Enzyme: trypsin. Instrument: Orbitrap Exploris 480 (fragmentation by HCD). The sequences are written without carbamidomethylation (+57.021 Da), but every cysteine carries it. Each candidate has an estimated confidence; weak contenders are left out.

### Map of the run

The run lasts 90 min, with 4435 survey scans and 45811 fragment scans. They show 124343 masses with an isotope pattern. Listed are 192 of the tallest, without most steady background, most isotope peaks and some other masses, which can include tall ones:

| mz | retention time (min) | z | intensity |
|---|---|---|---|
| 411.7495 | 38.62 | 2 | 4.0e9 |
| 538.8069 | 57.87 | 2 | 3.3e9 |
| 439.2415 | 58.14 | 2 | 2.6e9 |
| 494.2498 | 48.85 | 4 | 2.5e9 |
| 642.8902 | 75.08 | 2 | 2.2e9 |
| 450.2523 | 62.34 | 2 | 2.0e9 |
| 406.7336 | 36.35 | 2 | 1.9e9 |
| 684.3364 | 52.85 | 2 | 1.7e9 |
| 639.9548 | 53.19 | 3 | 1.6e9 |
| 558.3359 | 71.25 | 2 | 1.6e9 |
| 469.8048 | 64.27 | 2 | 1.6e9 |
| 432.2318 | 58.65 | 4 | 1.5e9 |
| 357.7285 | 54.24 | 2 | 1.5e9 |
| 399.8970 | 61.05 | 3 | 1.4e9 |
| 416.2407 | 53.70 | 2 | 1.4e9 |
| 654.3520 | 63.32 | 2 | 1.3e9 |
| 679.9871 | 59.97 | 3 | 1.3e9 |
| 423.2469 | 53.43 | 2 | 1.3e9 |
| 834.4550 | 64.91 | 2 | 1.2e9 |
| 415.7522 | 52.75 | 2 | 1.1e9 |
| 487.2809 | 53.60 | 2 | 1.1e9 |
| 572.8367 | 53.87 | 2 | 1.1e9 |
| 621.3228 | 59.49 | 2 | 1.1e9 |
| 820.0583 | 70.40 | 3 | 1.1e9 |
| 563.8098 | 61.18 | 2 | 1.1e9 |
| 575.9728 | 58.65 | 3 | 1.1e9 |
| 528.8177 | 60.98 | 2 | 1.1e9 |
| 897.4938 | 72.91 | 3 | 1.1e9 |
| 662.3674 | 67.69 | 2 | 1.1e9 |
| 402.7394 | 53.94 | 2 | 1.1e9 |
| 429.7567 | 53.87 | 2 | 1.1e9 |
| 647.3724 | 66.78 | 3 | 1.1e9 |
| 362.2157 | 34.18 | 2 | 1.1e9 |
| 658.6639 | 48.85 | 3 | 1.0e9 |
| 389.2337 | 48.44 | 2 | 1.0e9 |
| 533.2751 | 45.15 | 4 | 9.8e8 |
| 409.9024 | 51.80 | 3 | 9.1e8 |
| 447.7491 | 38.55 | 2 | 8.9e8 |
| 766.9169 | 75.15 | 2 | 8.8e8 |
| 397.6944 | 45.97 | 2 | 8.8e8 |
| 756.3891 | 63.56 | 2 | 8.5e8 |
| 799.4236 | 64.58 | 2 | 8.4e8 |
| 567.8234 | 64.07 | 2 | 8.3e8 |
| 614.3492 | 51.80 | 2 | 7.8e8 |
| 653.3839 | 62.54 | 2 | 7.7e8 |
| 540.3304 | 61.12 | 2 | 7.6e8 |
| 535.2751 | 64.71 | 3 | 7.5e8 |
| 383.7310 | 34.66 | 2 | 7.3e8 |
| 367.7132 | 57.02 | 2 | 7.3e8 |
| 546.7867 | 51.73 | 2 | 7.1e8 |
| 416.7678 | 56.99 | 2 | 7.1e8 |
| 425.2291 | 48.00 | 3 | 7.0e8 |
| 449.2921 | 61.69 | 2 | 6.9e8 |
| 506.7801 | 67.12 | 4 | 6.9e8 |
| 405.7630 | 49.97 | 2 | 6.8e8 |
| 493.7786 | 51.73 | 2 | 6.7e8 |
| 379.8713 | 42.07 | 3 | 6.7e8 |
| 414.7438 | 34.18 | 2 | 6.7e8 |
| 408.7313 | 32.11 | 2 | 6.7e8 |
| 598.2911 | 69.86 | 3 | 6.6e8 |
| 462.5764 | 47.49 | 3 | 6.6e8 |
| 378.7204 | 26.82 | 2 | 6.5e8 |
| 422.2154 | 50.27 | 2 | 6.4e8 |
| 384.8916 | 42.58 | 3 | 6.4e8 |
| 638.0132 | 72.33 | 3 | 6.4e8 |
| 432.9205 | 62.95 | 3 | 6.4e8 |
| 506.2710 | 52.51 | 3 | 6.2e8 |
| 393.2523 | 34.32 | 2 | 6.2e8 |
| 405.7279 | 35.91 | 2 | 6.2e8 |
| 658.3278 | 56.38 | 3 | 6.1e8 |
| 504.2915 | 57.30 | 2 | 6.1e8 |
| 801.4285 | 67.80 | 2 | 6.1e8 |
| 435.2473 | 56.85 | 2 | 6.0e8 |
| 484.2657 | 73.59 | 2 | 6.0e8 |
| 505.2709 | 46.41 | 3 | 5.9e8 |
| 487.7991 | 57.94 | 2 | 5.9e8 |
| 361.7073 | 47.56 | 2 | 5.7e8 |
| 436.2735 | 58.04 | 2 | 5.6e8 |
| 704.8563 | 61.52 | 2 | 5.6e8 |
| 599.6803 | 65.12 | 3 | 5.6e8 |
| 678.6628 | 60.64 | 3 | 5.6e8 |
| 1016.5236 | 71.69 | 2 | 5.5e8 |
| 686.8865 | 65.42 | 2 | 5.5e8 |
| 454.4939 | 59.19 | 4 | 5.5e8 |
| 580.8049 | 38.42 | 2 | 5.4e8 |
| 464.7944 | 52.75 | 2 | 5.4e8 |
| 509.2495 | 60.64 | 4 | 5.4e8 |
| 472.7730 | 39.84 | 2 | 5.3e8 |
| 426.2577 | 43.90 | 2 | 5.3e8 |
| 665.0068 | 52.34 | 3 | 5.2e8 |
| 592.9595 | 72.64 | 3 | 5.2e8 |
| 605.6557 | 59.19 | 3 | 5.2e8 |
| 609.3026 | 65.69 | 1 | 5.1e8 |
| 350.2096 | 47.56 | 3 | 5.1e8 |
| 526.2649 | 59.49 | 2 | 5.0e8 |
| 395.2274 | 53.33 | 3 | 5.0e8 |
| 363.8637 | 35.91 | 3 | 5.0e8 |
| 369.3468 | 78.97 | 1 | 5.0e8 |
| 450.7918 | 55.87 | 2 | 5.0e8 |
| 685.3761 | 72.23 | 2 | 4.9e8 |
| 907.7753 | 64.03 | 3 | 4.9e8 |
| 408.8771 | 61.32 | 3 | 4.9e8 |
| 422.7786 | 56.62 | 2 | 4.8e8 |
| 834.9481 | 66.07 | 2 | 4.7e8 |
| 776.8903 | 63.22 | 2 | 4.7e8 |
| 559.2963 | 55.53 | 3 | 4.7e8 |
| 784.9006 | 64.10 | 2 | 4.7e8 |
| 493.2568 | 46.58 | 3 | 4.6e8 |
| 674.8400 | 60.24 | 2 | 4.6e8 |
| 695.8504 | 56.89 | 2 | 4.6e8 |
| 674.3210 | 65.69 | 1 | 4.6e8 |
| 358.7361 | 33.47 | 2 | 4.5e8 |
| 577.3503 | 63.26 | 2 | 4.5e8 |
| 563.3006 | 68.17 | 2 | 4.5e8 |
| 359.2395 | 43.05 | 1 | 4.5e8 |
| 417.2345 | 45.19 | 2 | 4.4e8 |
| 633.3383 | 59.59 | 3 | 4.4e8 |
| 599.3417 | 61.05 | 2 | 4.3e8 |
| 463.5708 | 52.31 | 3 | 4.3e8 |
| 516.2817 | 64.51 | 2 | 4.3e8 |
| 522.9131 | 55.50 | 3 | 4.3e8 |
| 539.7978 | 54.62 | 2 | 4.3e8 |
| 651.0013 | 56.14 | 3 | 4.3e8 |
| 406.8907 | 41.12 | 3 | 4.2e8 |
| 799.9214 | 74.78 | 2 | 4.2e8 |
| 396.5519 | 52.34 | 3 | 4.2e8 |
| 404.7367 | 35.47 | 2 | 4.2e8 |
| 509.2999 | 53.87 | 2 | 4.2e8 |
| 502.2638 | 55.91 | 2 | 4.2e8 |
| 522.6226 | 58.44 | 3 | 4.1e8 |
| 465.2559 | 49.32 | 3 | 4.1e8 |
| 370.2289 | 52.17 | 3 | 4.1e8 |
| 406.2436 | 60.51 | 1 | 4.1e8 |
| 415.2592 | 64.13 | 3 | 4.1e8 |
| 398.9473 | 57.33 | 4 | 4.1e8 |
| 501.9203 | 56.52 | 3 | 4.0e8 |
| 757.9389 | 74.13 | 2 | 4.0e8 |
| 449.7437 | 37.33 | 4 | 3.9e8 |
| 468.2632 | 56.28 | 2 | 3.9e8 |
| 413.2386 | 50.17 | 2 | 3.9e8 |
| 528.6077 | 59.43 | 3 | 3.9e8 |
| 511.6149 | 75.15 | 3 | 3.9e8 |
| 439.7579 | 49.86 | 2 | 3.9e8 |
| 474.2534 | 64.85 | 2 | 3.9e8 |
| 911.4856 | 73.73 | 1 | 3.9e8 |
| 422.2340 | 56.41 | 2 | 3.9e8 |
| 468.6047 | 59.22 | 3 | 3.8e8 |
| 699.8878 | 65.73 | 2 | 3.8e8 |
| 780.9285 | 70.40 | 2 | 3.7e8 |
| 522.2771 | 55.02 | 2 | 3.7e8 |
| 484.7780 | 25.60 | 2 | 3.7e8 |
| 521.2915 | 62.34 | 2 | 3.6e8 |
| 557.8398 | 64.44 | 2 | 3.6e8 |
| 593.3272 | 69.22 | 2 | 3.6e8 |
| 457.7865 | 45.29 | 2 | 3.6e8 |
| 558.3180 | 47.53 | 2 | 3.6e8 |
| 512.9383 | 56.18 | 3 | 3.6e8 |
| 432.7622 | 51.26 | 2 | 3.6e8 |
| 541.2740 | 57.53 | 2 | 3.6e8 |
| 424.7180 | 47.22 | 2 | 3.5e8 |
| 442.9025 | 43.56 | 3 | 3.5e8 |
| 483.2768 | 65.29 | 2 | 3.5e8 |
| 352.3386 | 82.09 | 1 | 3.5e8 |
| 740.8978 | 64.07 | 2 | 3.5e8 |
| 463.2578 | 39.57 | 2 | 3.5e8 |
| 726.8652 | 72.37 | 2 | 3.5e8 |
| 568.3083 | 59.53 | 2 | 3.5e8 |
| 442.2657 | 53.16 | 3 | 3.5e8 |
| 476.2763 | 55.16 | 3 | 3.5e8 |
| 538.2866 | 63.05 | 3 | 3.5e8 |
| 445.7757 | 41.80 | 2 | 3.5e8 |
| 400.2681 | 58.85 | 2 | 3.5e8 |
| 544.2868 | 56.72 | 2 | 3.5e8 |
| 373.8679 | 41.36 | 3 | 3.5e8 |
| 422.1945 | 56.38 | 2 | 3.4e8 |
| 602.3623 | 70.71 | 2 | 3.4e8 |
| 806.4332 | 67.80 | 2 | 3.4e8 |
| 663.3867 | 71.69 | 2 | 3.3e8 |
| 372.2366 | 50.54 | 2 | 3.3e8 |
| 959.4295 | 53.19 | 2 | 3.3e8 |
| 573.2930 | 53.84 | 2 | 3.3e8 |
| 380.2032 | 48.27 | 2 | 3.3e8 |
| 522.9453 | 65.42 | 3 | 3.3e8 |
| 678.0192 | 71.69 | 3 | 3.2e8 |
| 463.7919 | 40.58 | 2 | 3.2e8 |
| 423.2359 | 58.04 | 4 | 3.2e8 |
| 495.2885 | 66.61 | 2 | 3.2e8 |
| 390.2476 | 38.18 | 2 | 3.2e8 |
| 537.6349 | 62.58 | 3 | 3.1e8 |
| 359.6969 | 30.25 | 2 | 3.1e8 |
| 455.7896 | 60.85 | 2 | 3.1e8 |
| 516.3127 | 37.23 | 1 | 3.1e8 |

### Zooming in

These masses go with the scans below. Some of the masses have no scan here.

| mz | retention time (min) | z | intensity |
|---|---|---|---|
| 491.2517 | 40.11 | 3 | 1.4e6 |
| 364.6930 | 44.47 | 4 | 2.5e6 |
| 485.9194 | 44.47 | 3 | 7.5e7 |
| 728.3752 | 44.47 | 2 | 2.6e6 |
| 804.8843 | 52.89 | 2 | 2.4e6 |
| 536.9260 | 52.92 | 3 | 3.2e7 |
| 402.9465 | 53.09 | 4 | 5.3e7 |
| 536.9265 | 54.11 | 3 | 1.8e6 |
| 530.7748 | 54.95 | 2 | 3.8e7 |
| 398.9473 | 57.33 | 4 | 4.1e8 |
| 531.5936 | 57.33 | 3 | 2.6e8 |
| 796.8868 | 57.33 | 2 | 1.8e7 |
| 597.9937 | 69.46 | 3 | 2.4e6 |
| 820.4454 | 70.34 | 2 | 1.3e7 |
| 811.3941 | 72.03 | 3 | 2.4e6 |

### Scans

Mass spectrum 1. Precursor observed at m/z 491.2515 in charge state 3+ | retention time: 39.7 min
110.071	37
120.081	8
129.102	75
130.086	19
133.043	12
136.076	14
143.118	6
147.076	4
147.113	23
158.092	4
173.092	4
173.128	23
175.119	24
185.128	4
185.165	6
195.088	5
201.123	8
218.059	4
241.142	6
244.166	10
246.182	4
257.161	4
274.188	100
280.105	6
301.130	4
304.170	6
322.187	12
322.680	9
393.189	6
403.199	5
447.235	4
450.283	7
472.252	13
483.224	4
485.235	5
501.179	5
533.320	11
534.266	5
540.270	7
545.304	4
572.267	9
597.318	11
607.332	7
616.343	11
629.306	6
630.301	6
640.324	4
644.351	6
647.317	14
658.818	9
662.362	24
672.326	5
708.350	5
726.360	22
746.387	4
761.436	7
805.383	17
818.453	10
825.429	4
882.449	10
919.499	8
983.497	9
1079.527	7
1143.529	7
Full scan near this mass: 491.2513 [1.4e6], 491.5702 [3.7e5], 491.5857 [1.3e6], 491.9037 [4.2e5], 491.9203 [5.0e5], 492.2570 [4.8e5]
Fragment ions:
y1 +K 147.113
y3 +FR 450.283
y4 +M[Oxidation] 597.318
y5 +E 726.360
y6 +V 825.429
y7 +G 882.449
y8 +T 983.497
y9 +C 1143.529
y9^2 572.267
y11^2 +TV 672.326
b6 647.317
b7 +V 746.387
y1-H2O 129.102
y1-NH3 130.086
y4-CH4SO 533.320
y5-CH4SO 662.362
y5-H2O 708.350
y7-CH4SO 818.453
y8-CH4SO 919.499
y9-CH4SO 1079.527
y9-CH4SO^2 540.270
y11-CH4SO^2 640.324
b6-H2O 629.306
immonium F 120.081
immonium C(cam) 133.043
Suggested sequence: KTVCTGVEM[Oxidation]FRK - 0.99

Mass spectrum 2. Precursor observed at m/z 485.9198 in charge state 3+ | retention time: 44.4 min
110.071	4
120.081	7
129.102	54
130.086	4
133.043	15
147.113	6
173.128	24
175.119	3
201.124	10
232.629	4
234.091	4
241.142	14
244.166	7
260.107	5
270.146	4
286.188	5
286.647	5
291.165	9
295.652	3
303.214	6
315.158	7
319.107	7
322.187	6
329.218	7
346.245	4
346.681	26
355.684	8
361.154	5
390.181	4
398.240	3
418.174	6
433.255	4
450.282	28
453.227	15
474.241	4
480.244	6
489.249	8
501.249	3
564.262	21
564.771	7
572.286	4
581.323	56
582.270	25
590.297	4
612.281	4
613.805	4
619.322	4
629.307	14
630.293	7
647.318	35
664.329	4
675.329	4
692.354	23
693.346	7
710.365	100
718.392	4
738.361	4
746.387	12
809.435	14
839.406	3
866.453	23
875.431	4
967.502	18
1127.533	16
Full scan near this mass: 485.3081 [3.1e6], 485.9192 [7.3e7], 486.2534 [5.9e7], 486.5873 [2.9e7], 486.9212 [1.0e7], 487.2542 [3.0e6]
Relative to scan 1, this peptide measures about 16.00 Da lighter. The peaks in common include that scan's b6, b7, y1 and y3. Moved by the same mass: scan 1's y4 to 581.323, y5 to 710.365, y6 to 809.435, y7 to 866.453, y8 to 967.502.
Fragment ions:
y1 +K 147.113
y2 +R 303.214
y3 +F 450.282
y4 +M 581.323
y4^2 291.165
y5 +E 710.365
y5^2 355.684
y6 +V 809.435
y7 +G 866.453
y8 +T 967.502
y9 +C 1127.533
y10^2 +V 613.805
y11^2 +T 664.329
b3 +KTV 329.218
b4 +C 489.249
b5 +T 590.297
b5^2 295.652
b6 +G 647.318
b7 +V 746.387
b8 +E 875.431
y1-H2O 129.102
y1-NH3 130.086
y2-NH3 286.188
y3-NH3 433.255
y5-H2O 692.354
y5-H2O^2 346.681
b5-H2O 572.286
b5-H2O^2 286.647
b6-H2O 629.307
b6-NH3 630.293
b6-H2O^2 315.158
a6 619.322
a7 718.392
p-NH3^3 480.244
int. TV-CO 173.128
int. TV 201.124
int. VC 260.107
int. CTG 319.107
int. TVC 361.154
int. VCTG 418.174
int. EMFR 564.262
immonium F 120.081
immonium C(cam) 133.043
Suggested sequence: KTVCTGVEMFRK - 0.99

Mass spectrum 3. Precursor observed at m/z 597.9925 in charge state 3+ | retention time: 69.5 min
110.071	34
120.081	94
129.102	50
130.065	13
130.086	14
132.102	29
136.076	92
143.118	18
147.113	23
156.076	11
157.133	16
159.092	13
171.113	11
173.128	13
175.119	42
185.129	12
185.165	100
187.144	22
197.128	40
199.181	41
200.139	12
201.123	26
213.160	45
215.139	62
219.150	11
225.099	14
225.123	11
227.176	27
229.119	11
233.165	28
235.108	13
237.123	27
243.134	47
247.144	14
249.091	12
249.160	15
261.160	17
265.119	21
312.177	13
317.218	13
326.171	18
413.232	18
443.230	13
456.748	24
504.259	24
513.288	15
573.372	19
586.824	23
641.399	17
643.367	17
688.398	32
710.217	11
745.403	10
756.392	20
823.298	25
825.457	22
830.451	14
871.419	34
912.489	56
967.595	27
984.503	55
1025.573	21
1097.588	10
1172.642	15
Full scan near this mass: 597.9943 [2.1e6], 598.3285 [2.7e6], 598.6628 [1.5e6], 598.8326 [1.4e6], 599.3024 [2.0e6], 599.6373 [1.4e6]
Fragment ions:
y1 +R 175.119
y5 573.372
y6 +D 688.398
y7 +H 825.457
y7^2 413.232
y8 +S 912.489
y8^2 456.748
y9 +I 1025.573
y9^2 513.288
y10 +F 1172.642
y10^2 586.824
y11^2 +L 643.367
b2 +EL 243.134
b2-H2O 225.123
b3-H2O 326.171
a2 215.139
immonium H 110.071
immonium F 120.081
immonium Y 136.076
Suggested sequence: ELTYLFISHDLSVVR - 0.99

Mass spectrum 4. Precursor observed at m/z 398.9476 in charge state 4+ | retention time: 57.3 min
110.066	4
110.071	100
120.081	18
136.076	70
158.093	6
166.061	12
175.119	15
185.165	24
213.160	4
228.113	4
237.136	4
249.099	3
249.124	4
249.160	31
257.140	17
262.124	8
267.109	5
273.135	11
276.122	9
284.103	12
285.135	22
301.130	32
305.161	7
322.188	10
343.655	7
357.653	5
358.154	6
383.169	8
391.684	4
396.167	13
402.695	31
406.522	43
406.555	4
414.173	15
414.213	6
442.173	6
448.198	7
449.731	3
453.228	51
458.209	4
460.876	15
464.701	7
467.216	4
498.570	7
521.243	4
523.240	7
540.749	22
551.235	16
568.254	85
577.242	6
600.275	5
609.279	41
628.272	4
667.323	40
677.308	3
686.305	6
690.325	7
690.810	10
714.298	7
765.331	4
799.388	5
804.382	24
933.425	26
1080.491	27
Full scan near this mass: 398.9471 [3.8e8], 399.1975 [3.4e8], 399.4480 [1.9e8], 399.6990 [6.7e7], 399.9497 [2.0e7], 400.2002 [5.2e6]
Fragment ions:
y1 +R 175.119
y2 +F 322.188
y3 +M 453.228
y4 +D 568.254
y5 +V 667.323
y6 +H 804.382
y6^2 402.695
y7 +E 933.425
y7^2 467.216
y8 +F 1080.491
y8^2 540.749
y9^2 +H 609.279
y9^3 406.522
y10^2 +Y 690.810
y10^3 460.876
y11^3 +L 498.570
b2 +VL 213.160
y1-NH3 158.093
y2-NH3 305.161
y7-H2O^2 458.209
y9-H2O^2 600.275
a2 185.165
int. HV 237.136
int. EH-H2O 249.099
int. HF-CO 257.140
int. EH 267.109
int. YH-CO 273.135
int. HF 285.135
int. YH 301.130
int. LYH 414.213
int. YHF 448.198
int. HFEH 551.235
int. YHFE 577.242
immonium H 110.071
immonium F 120.081
immonium Y 136.076
Suggested sequence: VLYHFEHVDMFR - 0.99

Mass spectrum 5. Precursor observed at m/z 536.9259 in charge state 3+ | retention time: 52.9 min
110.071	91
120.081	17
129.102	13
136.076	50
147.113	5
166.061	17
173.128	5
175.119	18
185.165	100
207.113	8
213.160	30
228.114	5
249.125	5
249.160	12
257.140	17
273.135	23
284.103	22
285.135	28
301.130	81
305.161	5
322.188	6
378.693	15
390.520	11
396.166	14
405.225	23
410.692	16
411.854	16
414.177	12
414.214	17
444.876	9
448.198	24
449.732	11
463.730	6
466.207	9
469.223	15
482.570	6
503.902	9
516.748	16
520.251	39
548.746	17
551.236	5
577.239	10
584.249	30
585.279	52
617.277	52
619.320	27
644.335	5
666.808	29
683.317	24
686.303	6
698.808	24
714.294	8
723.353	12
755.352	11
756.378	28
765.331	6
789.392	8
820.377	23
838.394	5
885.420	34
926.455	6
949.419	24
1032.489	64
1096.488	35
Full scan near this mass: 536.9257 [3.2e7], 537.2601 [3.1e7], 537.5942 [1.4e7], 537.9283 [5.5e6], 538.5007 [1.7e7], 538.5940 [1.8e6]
Against scan 4, the neutral mass is about 15.99 Da heavier. Shared peaks include scan 4's b2, y1 and y2. Moved by the same mass, divided by the ion's charge: scan 4's y3 to 469.223, y4 to 584.249, y5 to 683.317, y6 to 820.377, y6^2 to 410.692.
Fragment ions:
y1 +R 175.119
y2 +F 322.188
y3 +M[Oxidation] 469.223
y4 +D 584.249
y5 +V 683.317
y6 +H 820.377
y6^2 410.692
y7 +E 949.419
y8 +F 1096.488
y8^2 548.746
y9^2 +H 617.277
y9^3 411.854
y10^2 +Y 698.808
y11^2 +L 755.352
y11^3 503.902
b2 +VL 213.160
b6 789.392
b7 +H 926.455
b7^2 463.730
y2-NH3 305.161
y3-CH4SO 405.225
y4-CH4SO 520.251
y5-CH4SO 619.320
y6-CH4SO 756.378
y6-CH4SO^2 378.693
y7-CH4SO 885.420
y7-H2O^2 466.207
y8-CH4SO 1032.489
y8-CH4SO^2 516.748
y9-CH4SO^2 585.279
y10-CH4SO^2 666.808
y11-CH4SO^2 723.353
a2 185.165
int. HF-CO 257.140
int. YH-CO 273.135
int. HF 285.135
int. YH 301.130
int. HFE-H2O 396.166
int. HFE 414.177
int. LYH 414.214
int. YHF 448.198
int. HFEH 551.236
int. YHFE 577.239
immonium H 110.071
immonium F 120.081
immonium Y 136.076
Suggested sequence: VLYHFEHVDM[Oxidation]FR - 0.99

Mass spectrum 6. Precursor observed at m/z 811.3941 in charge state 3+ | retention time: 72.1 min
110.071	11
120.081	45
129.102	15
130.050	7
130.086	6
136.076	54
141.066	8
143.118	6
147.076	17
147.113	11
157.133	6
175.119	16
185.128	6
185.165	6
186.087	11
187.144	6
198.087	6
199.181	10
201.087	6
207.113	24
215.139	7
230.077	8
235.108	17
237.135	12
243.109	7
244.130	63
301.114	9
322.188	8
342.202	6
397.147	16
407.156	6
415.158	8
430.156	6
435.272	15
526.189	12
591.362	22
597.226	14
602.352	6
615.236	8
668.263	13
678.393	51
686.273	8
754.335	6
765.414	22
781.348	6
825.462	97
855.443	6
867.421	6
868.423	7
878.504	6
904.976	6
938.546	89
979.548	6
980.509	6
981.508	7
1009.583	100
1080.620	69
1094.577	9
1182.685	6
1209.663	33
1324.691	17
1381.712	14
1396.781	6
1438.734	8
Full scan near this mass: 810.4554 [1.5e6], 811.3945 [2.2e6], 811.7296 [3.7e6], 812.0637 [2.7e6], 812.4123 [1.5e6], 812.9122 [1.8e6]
Fragment ions:
y1 +K 147.113
y5 602.352
y6 +Y 765.414
y7 +I 878.504
y8 +T 979.548
y9 +D 1094.577
b2 +YA 235.108
y1-H2O 129.102
y1-NH3 130.086
a2 207.113
immonium H 110.071
immonium F 120.081
immonium Y 136.076
Suggested sequence: YAFFAEHEETLDTIYDQLVK - 0.90

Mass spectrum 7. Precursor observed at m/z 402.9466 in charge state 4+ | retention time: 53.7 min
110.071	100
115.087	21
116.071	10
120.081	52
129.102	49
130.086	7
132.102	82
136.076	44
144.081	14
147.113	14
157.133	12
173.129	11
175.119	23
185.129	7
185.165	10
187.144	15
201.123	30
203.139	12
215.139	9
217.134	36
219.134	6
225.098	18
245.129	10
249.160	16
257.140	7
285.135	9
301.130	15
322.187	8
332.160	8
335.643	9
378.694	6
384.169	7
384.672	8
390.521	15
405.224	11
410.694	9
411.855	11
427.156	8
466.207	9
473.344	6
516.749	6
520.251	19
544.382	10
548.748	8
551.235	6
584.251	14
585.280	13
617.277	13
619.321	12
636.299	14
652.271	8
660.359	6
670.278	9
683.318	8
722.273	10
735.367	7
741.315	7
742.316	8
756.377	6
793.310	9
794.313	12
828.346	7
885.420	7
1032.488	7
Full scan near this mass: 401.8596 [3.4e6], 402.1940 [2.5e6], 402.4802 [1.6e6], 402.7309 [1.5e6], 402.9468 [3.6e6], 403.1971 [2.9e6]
Same neutral mass as scan 5, at another charge. The peaks in common include scan 5's y1, y2, y4, y5, y6^2, y8^2, y9^2 and y9^3.
Fragment ions:
y1 +R 175.119
y2 +F 322.187
y4 +DM[Oxidation] 584.251
y5 +V 683.318
y6^2 +H 410.694
y8^2 +FE 548.748
y9^2 +H 617.277
y9^3 411.855
y10^3 +Y 466.207
b4^2 257.140
b5 +F 660.359
y3-CH4SO 405.224
y4-CH4SO 520.251
y5-CH4SO 619.321
y6-CH4SO 756.377
y6-CH4SO^2 378.694
y7-CH4SO 885.420
y8-CH4SO 1032.488
y8-CH4SO^2 516.749
y9-CH4SO^2 585.280
a2 185.165
int. HFEH 551.235
immonium H 110.071
immonium F 120.081
immonium Y 136.076
Suggested sequence: VLYHFEHVDM[Oxidation]FR - 0.99

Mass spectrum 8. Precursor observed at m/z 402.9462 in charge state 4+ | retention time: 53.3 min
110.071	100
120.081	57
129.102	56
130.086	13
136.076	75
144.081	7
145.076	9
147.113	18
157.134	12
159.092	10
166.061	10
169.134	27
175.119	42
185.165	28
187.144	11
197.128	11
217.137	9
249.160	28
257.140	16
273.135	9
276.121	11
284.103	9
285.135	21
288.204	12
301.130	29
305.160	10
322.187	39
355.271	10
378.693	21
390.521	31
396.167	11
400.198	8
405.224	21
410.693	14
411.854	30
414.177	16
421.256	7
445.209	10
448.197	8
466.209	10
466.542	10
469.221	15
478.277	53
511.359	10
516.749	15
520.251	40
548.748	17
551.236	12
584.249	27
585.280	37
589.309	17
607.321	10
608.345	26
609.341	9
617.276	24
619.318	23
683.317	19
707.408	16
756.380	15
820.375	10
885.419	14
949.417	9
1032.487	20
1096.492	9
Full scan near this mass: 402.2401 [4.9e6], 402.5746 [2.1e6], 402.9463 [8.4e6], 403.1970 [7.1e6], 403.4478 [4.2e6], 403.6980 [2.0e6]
The same neutral mass as scan 5, at another charge and at about the same time. Recurring here: that scan's y5, y6, y6^2, y7, y8, y8^2, y9^2 and y9^3.
Fragment ions:
y1 +R 175.119
y2 +F 322.187
y3 +M[Oxidation] 469.221
y4 +D 584.249
y5 +V 683.317
y6 +H 820.375
y6^2 410.693
y7 +E 949.417
y8 +F 1096.492
y8^2 548.748
y9^2 +H 617.276
y9^3 411.854
y10^3 +Y 466.209
y2-NH3 305.160
y3-CH4SO 405.224
y4-CH4SO 520.251
y5-CH4SO 619.318
y6-CH4SO 756.380
y6-CH4SO^2 378.693
y7-CH4SO 885.419
y8-CH4SO 1032.487
y8-CH4SO^2 516.749
y9-CH4SO^2 585.280
a2 185.165
int. HF-CO 257.140
int. YH-CO 273.135
int. HF 285.135
int. YH 301.130
int. HFE-H2O 396.167
int. HFE 414.177
int. YHF 448.197
int. HFEH 551.236
immonium H 110.071
immonium F 120.081
immonium Y 136.076
y10^3 isotope 466.542
Suggested sequence: VLYHFEHVDM[Oxidation]FR - 0.99

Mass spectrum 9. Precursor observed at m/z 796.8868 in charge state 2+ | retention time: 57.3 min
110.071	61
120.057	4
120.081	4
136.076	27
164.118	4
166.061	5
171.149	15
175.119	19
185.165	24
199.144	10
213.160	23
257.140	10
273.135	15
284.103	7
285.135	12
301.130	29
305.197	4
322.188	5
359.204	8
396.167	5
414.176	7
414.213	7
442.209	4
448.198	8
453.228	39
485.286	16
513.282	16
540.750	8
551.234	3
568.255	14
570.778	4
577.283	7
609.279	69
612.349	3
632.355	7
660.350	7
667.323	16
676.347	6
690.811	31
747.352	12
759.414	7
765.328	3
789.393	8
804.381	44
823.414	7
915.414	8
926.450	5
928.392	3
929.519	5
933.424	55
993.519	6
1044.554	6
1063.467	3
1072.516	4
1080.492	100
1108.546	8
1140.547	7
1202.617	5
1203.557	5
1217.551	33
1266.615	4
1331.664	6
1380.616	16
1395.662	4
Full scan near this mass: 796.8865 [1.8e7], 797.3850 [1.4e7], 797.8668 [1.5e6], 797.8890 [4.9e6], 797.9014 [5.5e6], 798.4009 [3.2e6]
Same neutral mass as scan 4, at another charge and at about the same time. Recurring here: that scan's y4, y5, y6, y7, y8, y8^2, y9^2 and y10^2.
Fragment ions:
y1 +R 175.119
y2 +F 322.188
y3 +M 453.228
y4 +D 568.255
y5 +V 667.323
y6 +H 804.381
y7 +E 933.424
y8 +F 1080.492
y8^2 540.750
y9 +H 1217.551
y9^2 609.279
y10 +Y 1380.616
y10^2 690.811
y11^2 +L 747.352
b2 +VL 213.160
b4 +YH 513.282
b5 +F 660.350
b6 +E 789.393
b7 +H 926.450
b9 +VD 1140.547
b9^2 570.778
y7-H2O 915.414
y8-NH3 1063.467
a2 185.165
a4 485.286
a5 632.355
int. HF-CO 257.140
int. YH-CO 273.135
int. HF 285.135
int. YH 301.130
int. HFE-H2O 396.167
int. HFE 414.176
int. LYH 414.213
int. YHF 448.198
int. HFEH 551.234
immonium H 110.071
immonium F 120.081
immonium Y 136.076
Suggested sequence: VLYHFEHVDMFR - 0.99
Probably co-isolated: VVEGTNGLFVAM[Oxidation]PSR, charge 2, m/z 796.91; its peaks: b2 199.144, y3 359.204, y6 676.347, y7 823.414, y9 993.519, b13 1331.664

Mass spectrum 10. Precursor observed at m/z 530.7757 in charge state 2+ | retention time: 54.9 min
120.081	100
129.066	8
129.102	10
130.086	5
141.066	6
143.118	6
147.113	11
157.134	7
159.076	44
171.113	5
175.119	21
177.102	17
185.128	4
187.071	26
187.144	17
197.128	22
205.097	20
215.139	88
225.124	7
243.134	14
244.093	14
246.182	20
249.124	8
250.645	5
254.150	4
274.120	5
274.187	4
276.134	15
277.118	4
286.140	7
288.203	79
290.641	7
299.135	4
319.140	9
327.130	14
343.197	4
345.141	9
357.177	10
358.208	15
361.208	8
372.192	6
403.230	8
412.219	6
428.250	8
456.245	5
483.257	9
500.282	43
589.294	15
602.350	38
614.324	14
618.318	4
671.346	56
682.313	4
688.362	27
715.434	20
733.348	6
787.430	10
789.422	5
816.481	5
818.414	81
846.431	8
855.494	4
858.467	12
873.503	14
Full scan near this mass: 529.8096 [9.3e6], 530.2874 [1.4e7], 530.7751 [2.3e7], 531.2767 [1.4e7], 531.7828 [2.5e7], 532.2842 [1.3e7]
Fragment ions:
y1 +R 175.119
y2 +L 288.203
y3 +D 403.230
y4 +P 500.282
y4^2 250.645
y5 +N 614.324
y6 +G 671.346
y7 +F 818.414
b2 +EI 243.134
y4-NH3 483.257
b2-H2O 225.124
b3-H2O 372.192
a2 215.139
int. FG-CO 177.102
int. FG 205.097
int. FGN 319.140
int. NPD 327.130
immonium F 120.081
Suggested sequence: EIFGNPDLR - 0.99

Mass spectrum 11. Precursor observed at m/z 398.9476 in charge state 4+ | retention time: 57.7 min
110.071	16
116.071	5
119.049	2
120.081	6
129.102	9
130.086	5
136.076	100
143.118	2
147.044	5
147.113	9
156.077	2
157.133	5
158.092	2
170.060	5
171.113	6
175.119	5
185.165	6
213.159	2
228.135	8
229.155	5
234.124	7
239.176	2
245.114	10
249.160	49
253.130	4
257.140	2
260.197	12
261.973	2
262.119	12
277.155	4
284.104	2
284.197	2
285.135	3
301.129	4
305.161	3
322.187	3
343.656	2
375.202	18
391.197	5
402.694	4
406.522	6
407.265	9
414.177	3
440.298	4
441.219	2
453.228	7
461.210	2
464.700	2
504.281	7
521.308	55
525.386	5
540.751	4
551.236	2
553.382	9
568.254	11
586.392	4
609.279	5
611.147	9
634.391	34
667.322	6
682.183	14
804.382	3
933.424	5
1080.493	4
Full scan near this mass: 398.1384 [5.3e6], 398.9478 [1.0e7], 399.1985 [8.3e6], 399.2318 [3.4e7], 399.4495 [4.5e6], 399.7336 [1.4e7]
The same precursor as scan 4 and at about the same time. The peaks in common include that scan's y5, y6, y6^2, y7, y8, y8^2, y9^2 and y9^3.
Fragment ions:
y1 +R 175.119
y2 +F 322.187
y3 +M 453.228
y4 +D 568.254
y5 +V 667.322
y6 +H 804.382
y6^2 402.694
y7 +E 933.424
y8 +F 1080.493
y8^2 540.751
y9^2 +H 609.279
y9^3 406.522
b2 +VL 213.159
y1-NH3 158.092
y2-NH3 305.161
a2 185.165
int. HFE 414.177
int. HFEH 551.236
immonium H 110.071
immonium F 120.081
immonium Y 136.076
Suggested sequence: VLYHFEHVDMFR - 0.99

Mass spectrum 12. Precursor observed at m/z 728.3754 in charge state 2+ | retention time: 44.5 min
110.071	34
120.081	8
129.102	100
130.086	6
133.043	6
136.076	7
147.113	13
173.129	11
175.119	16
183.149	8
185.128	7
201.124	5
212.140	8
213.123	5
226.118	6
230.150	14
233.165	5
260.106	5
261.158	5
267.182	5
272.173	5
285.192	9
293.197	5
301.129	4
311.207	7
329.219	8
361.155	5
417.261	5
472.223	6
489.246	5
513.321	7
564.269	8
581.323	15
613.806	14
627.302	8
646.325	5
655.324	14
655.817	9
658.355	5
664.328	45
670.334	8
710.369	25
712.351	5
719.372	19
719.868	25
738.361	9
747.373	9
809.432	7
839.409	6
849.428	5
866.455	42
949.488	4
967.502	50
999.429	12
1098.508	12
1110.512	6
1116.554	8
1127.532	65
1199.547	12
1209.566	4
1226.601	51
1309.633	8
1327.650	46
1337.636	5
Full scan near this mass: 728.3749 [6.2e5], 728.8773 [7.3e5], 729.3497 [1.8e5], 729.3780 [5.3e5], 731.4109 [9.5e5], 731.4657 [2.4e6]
Same neutral mass as scan 2, at another charge and at about the same time. Recurring here: that scan's y4, y5, y6, y7, y8, y9, y10^2 and y11^2.
Fragment ions:
y1 +K 147.113
y4 +MFR 581.323
y5 +E 710.369
y6 +V 809.432
y7 +G 866.455
y8 +T 967.502
y9 +C 1127.532
y9^2 564.269
y10 +V 1226.601
y10^2 613.806
y11 +T 1327.650
y11^2 664.328
b2 +KT 230.150
b3 +V 329.219
b4 +C 489.246
b11 1309.633
b11^2 655.324
y1-H2O 129.102
y1-NH3 130.086
y7-NH3 849.428
y8-H2O 949.488
y9-NH3 1110.512
y10-NH3 1209.566
y11-NH3^2 655.817
b2-H2O 212.140
b2-NH3 213.123
b3-H2O 311.207
b4-NH3 472.223
p-H2O^2 719.372
p-NH3^2 719.868
int. TV-CO 173.129
int. TV 201.124
int. VC 260.106
int. TVC 361.155
immonium F 120.081
immonium C(cam) 133.043
Suggested sequence: KTVCTGVEMFRK - 0.99

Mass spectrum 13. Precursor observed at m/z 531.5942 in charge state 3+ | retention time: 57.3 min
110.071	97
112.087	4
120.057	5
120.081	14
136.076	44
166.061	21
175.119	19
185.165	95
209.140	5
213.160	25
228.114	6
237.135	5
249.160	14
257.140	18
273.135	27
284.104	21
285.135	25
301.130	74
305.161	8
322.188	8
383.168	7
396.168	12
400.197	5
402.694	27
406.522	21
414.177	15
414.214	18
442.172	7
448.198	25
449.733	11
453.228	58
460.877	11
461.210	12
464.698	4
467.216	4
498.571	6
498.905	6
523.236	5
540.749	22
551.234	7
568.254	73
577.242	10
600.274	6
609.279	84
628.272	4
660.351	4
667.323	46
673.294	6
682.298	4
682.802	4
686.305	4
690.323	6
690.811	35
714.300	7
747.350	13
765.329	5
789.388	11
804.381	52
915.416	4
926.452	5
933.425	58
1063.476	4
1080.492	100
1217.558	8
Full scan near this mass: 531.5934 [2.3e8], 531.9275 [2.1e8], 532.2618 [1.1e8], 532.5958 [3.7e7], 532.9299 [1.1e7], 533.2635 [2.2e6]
The same neutral mass as scan 4, at another charge and at about the same time. Recurring here: that scan's y7^2, y8, y8^2, y9^2, y9^3, y10^2, y10^3 and y11^3.
Fragment ions:
y1 +R 175.119
y2 +F 322.188
y3 +M 453.228
y4 +D 568.254
y5 +V 667.323
y6 +H 804.381
y6^2 402.694
y7 +E 933.425
y7^2 467.216
y8 +F 1080.492
y8^2 540.749
y9 +H 1217.558
y9^2 609.279
y9^3 406.522
y10^2 +Y 690.811
y10^3 460.877
y11^2 +L 747.350
y11^3 498.571
b2 +VL 213.160
b5 +YHF 660.351
b6 +E 789.388
b7 +H 926.452
y2-NH3 305.161
y4-NH3 551.234
y7-H2O 915.416
y9-H2O^2 600.274
y10-NH3^2 682.298
a2 185.165
int. HV-CO 209.140
int. HV 237.135
int. HF-CO 257.140
int. YH-CO 273.135
int. HF 285.135
int. YH 301.130
int. HFE-H2O 396.168
int. HFE 414.177
int. LYH 414.214
int. YHF 448.198
int. YHFE 577.242
immonium H 110.071
immonium R-NH3 112.087
immonium F 120.081
immonium Y 136.076
y10^3 isotope 461.210
y11^3 isotope 498.905
y10-NH3^2 isotope 682.802
Suggested sequence: VLYHFEHVDMFR - 0.99

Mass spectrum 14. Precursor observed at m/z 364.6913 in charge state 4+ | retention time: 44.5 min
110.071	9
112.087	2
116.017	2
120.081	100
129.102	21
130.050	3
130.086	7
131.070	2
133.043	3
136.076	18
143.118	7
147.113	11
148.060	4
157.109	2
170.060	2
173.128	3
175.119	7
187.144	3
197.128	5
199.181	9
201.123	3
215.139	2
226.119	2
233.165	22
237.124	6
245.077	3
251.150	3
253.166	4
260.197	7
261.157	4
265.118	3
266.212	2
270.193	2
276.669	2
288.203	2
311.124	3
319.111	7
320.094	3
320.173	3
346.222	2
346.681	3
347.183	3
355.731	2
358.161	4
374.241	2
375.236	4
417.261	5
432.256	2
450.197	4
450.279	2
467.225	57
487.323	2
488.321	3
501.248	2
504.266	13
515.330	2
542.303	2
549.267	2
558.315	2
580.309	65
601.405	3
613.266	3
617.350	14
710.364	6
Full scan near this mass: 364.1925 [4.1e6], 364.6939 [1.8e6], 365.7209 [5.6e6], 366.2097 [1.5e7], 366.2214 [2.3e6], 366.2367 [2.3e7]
Same neutral mass as scan 2, in a different charge state and at about the same time. Recurring here: scan 2's y1, y3 and y5.
Fragment ions:
y1 +K 147.113
y3 +FR 450.279
y5 +EM 710.364
y1-H2O 129.102
y1-NH3 130.086
y5-H2O^2 346.681
immonium R-NH3 112.087
immonium F 120.081
immonium C(cam) 133.043
Suggested sequence: KTVCTGVEMFRK - 0.85 or other - 0.15

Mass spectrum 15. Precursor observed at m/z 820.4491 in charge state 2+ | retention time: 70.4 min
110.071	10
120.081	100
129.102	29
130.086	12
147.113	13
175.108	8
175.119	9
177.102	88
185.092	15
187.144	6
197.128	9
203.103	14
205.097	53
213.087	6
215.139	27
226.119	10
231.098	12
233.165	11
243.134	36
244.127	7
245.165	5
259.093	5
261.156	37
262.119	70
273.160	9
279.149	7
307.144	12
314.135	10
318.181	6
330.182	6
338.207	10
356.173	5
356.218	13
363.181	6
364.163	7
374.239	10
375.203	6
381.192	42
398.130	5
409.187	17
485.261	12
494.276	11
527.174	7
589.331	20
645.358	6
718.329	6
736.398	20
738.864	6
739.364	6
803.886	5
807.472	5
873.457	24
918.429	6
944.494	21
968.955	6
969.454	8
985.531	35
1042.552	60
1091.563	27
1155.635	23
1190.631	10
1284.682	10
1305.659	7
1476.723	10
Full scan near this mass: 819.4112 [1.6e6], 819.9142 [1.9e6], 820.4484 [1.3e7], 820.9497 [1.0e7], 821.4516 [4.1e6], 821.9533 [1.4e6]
Fragment ions:
y1 +R 175.119
y5 645.358
y9 985.531
y10 +G 1042.552
y11 +L 1155.635
y12 +E 1284.682
b2 +EI 243.134
b3 +L 356.218
b4 +E 485.261
b3-H2O 338.207
a2 215.139
int. GSV-H2O 226.119
int. GSV 244.127
Suggested sequence: EILELGPGSVIELDR - 0.98
Probably co-isolated: GFGFITTEEGNDVFAHFSQINK, charge 3, m/z 820.06; its peaks: y1 147.113, b2 205.097, y2 261.156, b3 262.119, y3 374.239, b4 409.187, y5 589.331, y6 736.398, y7 873.457, y8 944.494, y9 1091.563, y10 1190.631, y11 1305.659, y13 1476.723

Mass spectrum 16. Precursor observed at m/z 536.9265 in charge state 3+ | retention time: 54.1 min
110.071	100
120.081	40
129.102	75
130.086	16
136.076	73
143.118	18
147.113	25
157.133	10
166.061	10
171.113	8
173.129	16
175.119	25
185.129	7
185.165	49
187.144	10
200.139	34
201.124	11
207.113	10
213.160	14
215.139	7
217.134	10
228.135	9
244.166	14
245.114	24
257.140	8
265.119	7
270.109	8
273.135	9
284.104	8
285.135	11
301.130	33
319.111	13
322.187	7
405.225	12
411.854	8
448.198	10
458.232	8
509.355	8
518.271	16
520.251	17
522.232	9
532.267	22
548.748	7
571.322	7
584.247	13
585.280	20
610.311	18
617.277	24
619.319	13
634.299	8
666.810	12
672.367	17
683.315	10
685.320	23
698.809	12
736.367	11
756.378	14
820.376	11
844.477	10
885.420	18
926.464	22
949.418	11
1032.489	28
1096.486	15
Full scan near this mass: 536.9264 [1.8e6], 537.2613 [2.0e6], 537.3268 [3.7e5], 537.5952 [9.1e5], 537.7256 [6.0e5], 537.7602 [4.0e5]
The same neutral mass as scan 7, in a different charge state and at about the same time. The peaks in common include scan 7's y1, y2, y4, y5, y8^2, y9^2 and y9^3.
Fragment ions:
y1 +R 175.119
y2 +F 322.187
y4 +DM[Oxidation] 584.247
y5 +V 683.315
y6 +H 820.376
y7 +E 949.418
y8 +F 1096.486
y8^2 548.748
y9^2 +H 617.277
y9^3 411.854
y10^2 +Y 698.809
b2 +VL 213.160
y3-CH4SO 405.225
y4-CH4SO 520.251
y5-CH4SO 619.319
y6-CH4SO 756.378
y7-CH4SO 885.420
y8-CH4SO 1032.489
y9-CH4SO^2 585.280
y10-CH4SO^2 666.810
a2 185.165
int. YHF 448.198
immonium H 110.071
immonium F 120.081
immonium Y 136.076
Suggested sequence: VLYHFEHVDM[Oxidation]FR - 0.99

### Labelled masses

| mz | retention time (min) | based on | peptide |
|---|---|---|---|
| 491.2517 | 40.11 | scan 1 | KTVCTGVEM[Oxidation]FRK |
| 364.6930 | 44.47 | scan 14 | KTVCTGVEMFRK |
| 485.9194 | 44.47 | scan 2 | KTVCTGVEMFRK |
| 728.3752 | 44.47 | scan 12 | KTVCTGVEMFRK |
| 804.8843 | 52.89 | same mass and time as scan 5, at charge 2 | VLYHFEHVDM[Oxidation]FR |
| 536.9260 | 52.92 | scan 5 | VLYHFEHVDM[Oxidation]FR |
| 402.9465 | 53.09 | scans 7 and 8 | VLYHFEHVDM[Oxidation]FR |
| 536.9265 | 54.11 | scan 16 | VLYHFEHVDM[Oxidation]FR |
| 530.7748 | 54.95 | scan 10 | EIFGNPDLR |
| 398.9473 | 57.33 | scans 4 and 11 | VLYHFEHVDMFR |
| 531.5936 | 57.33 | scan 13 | VLYHFEHVDMFR |
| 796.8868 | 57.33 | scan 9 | VLYHFEHVDMFR |
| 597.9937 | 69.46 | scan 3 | ELTYLFISHDLSVVR |
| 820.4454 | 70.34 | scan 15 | EILELGPGSVIELDR |
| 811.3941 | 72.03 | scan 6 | YAFFAEHEETLDTIYDQLVK |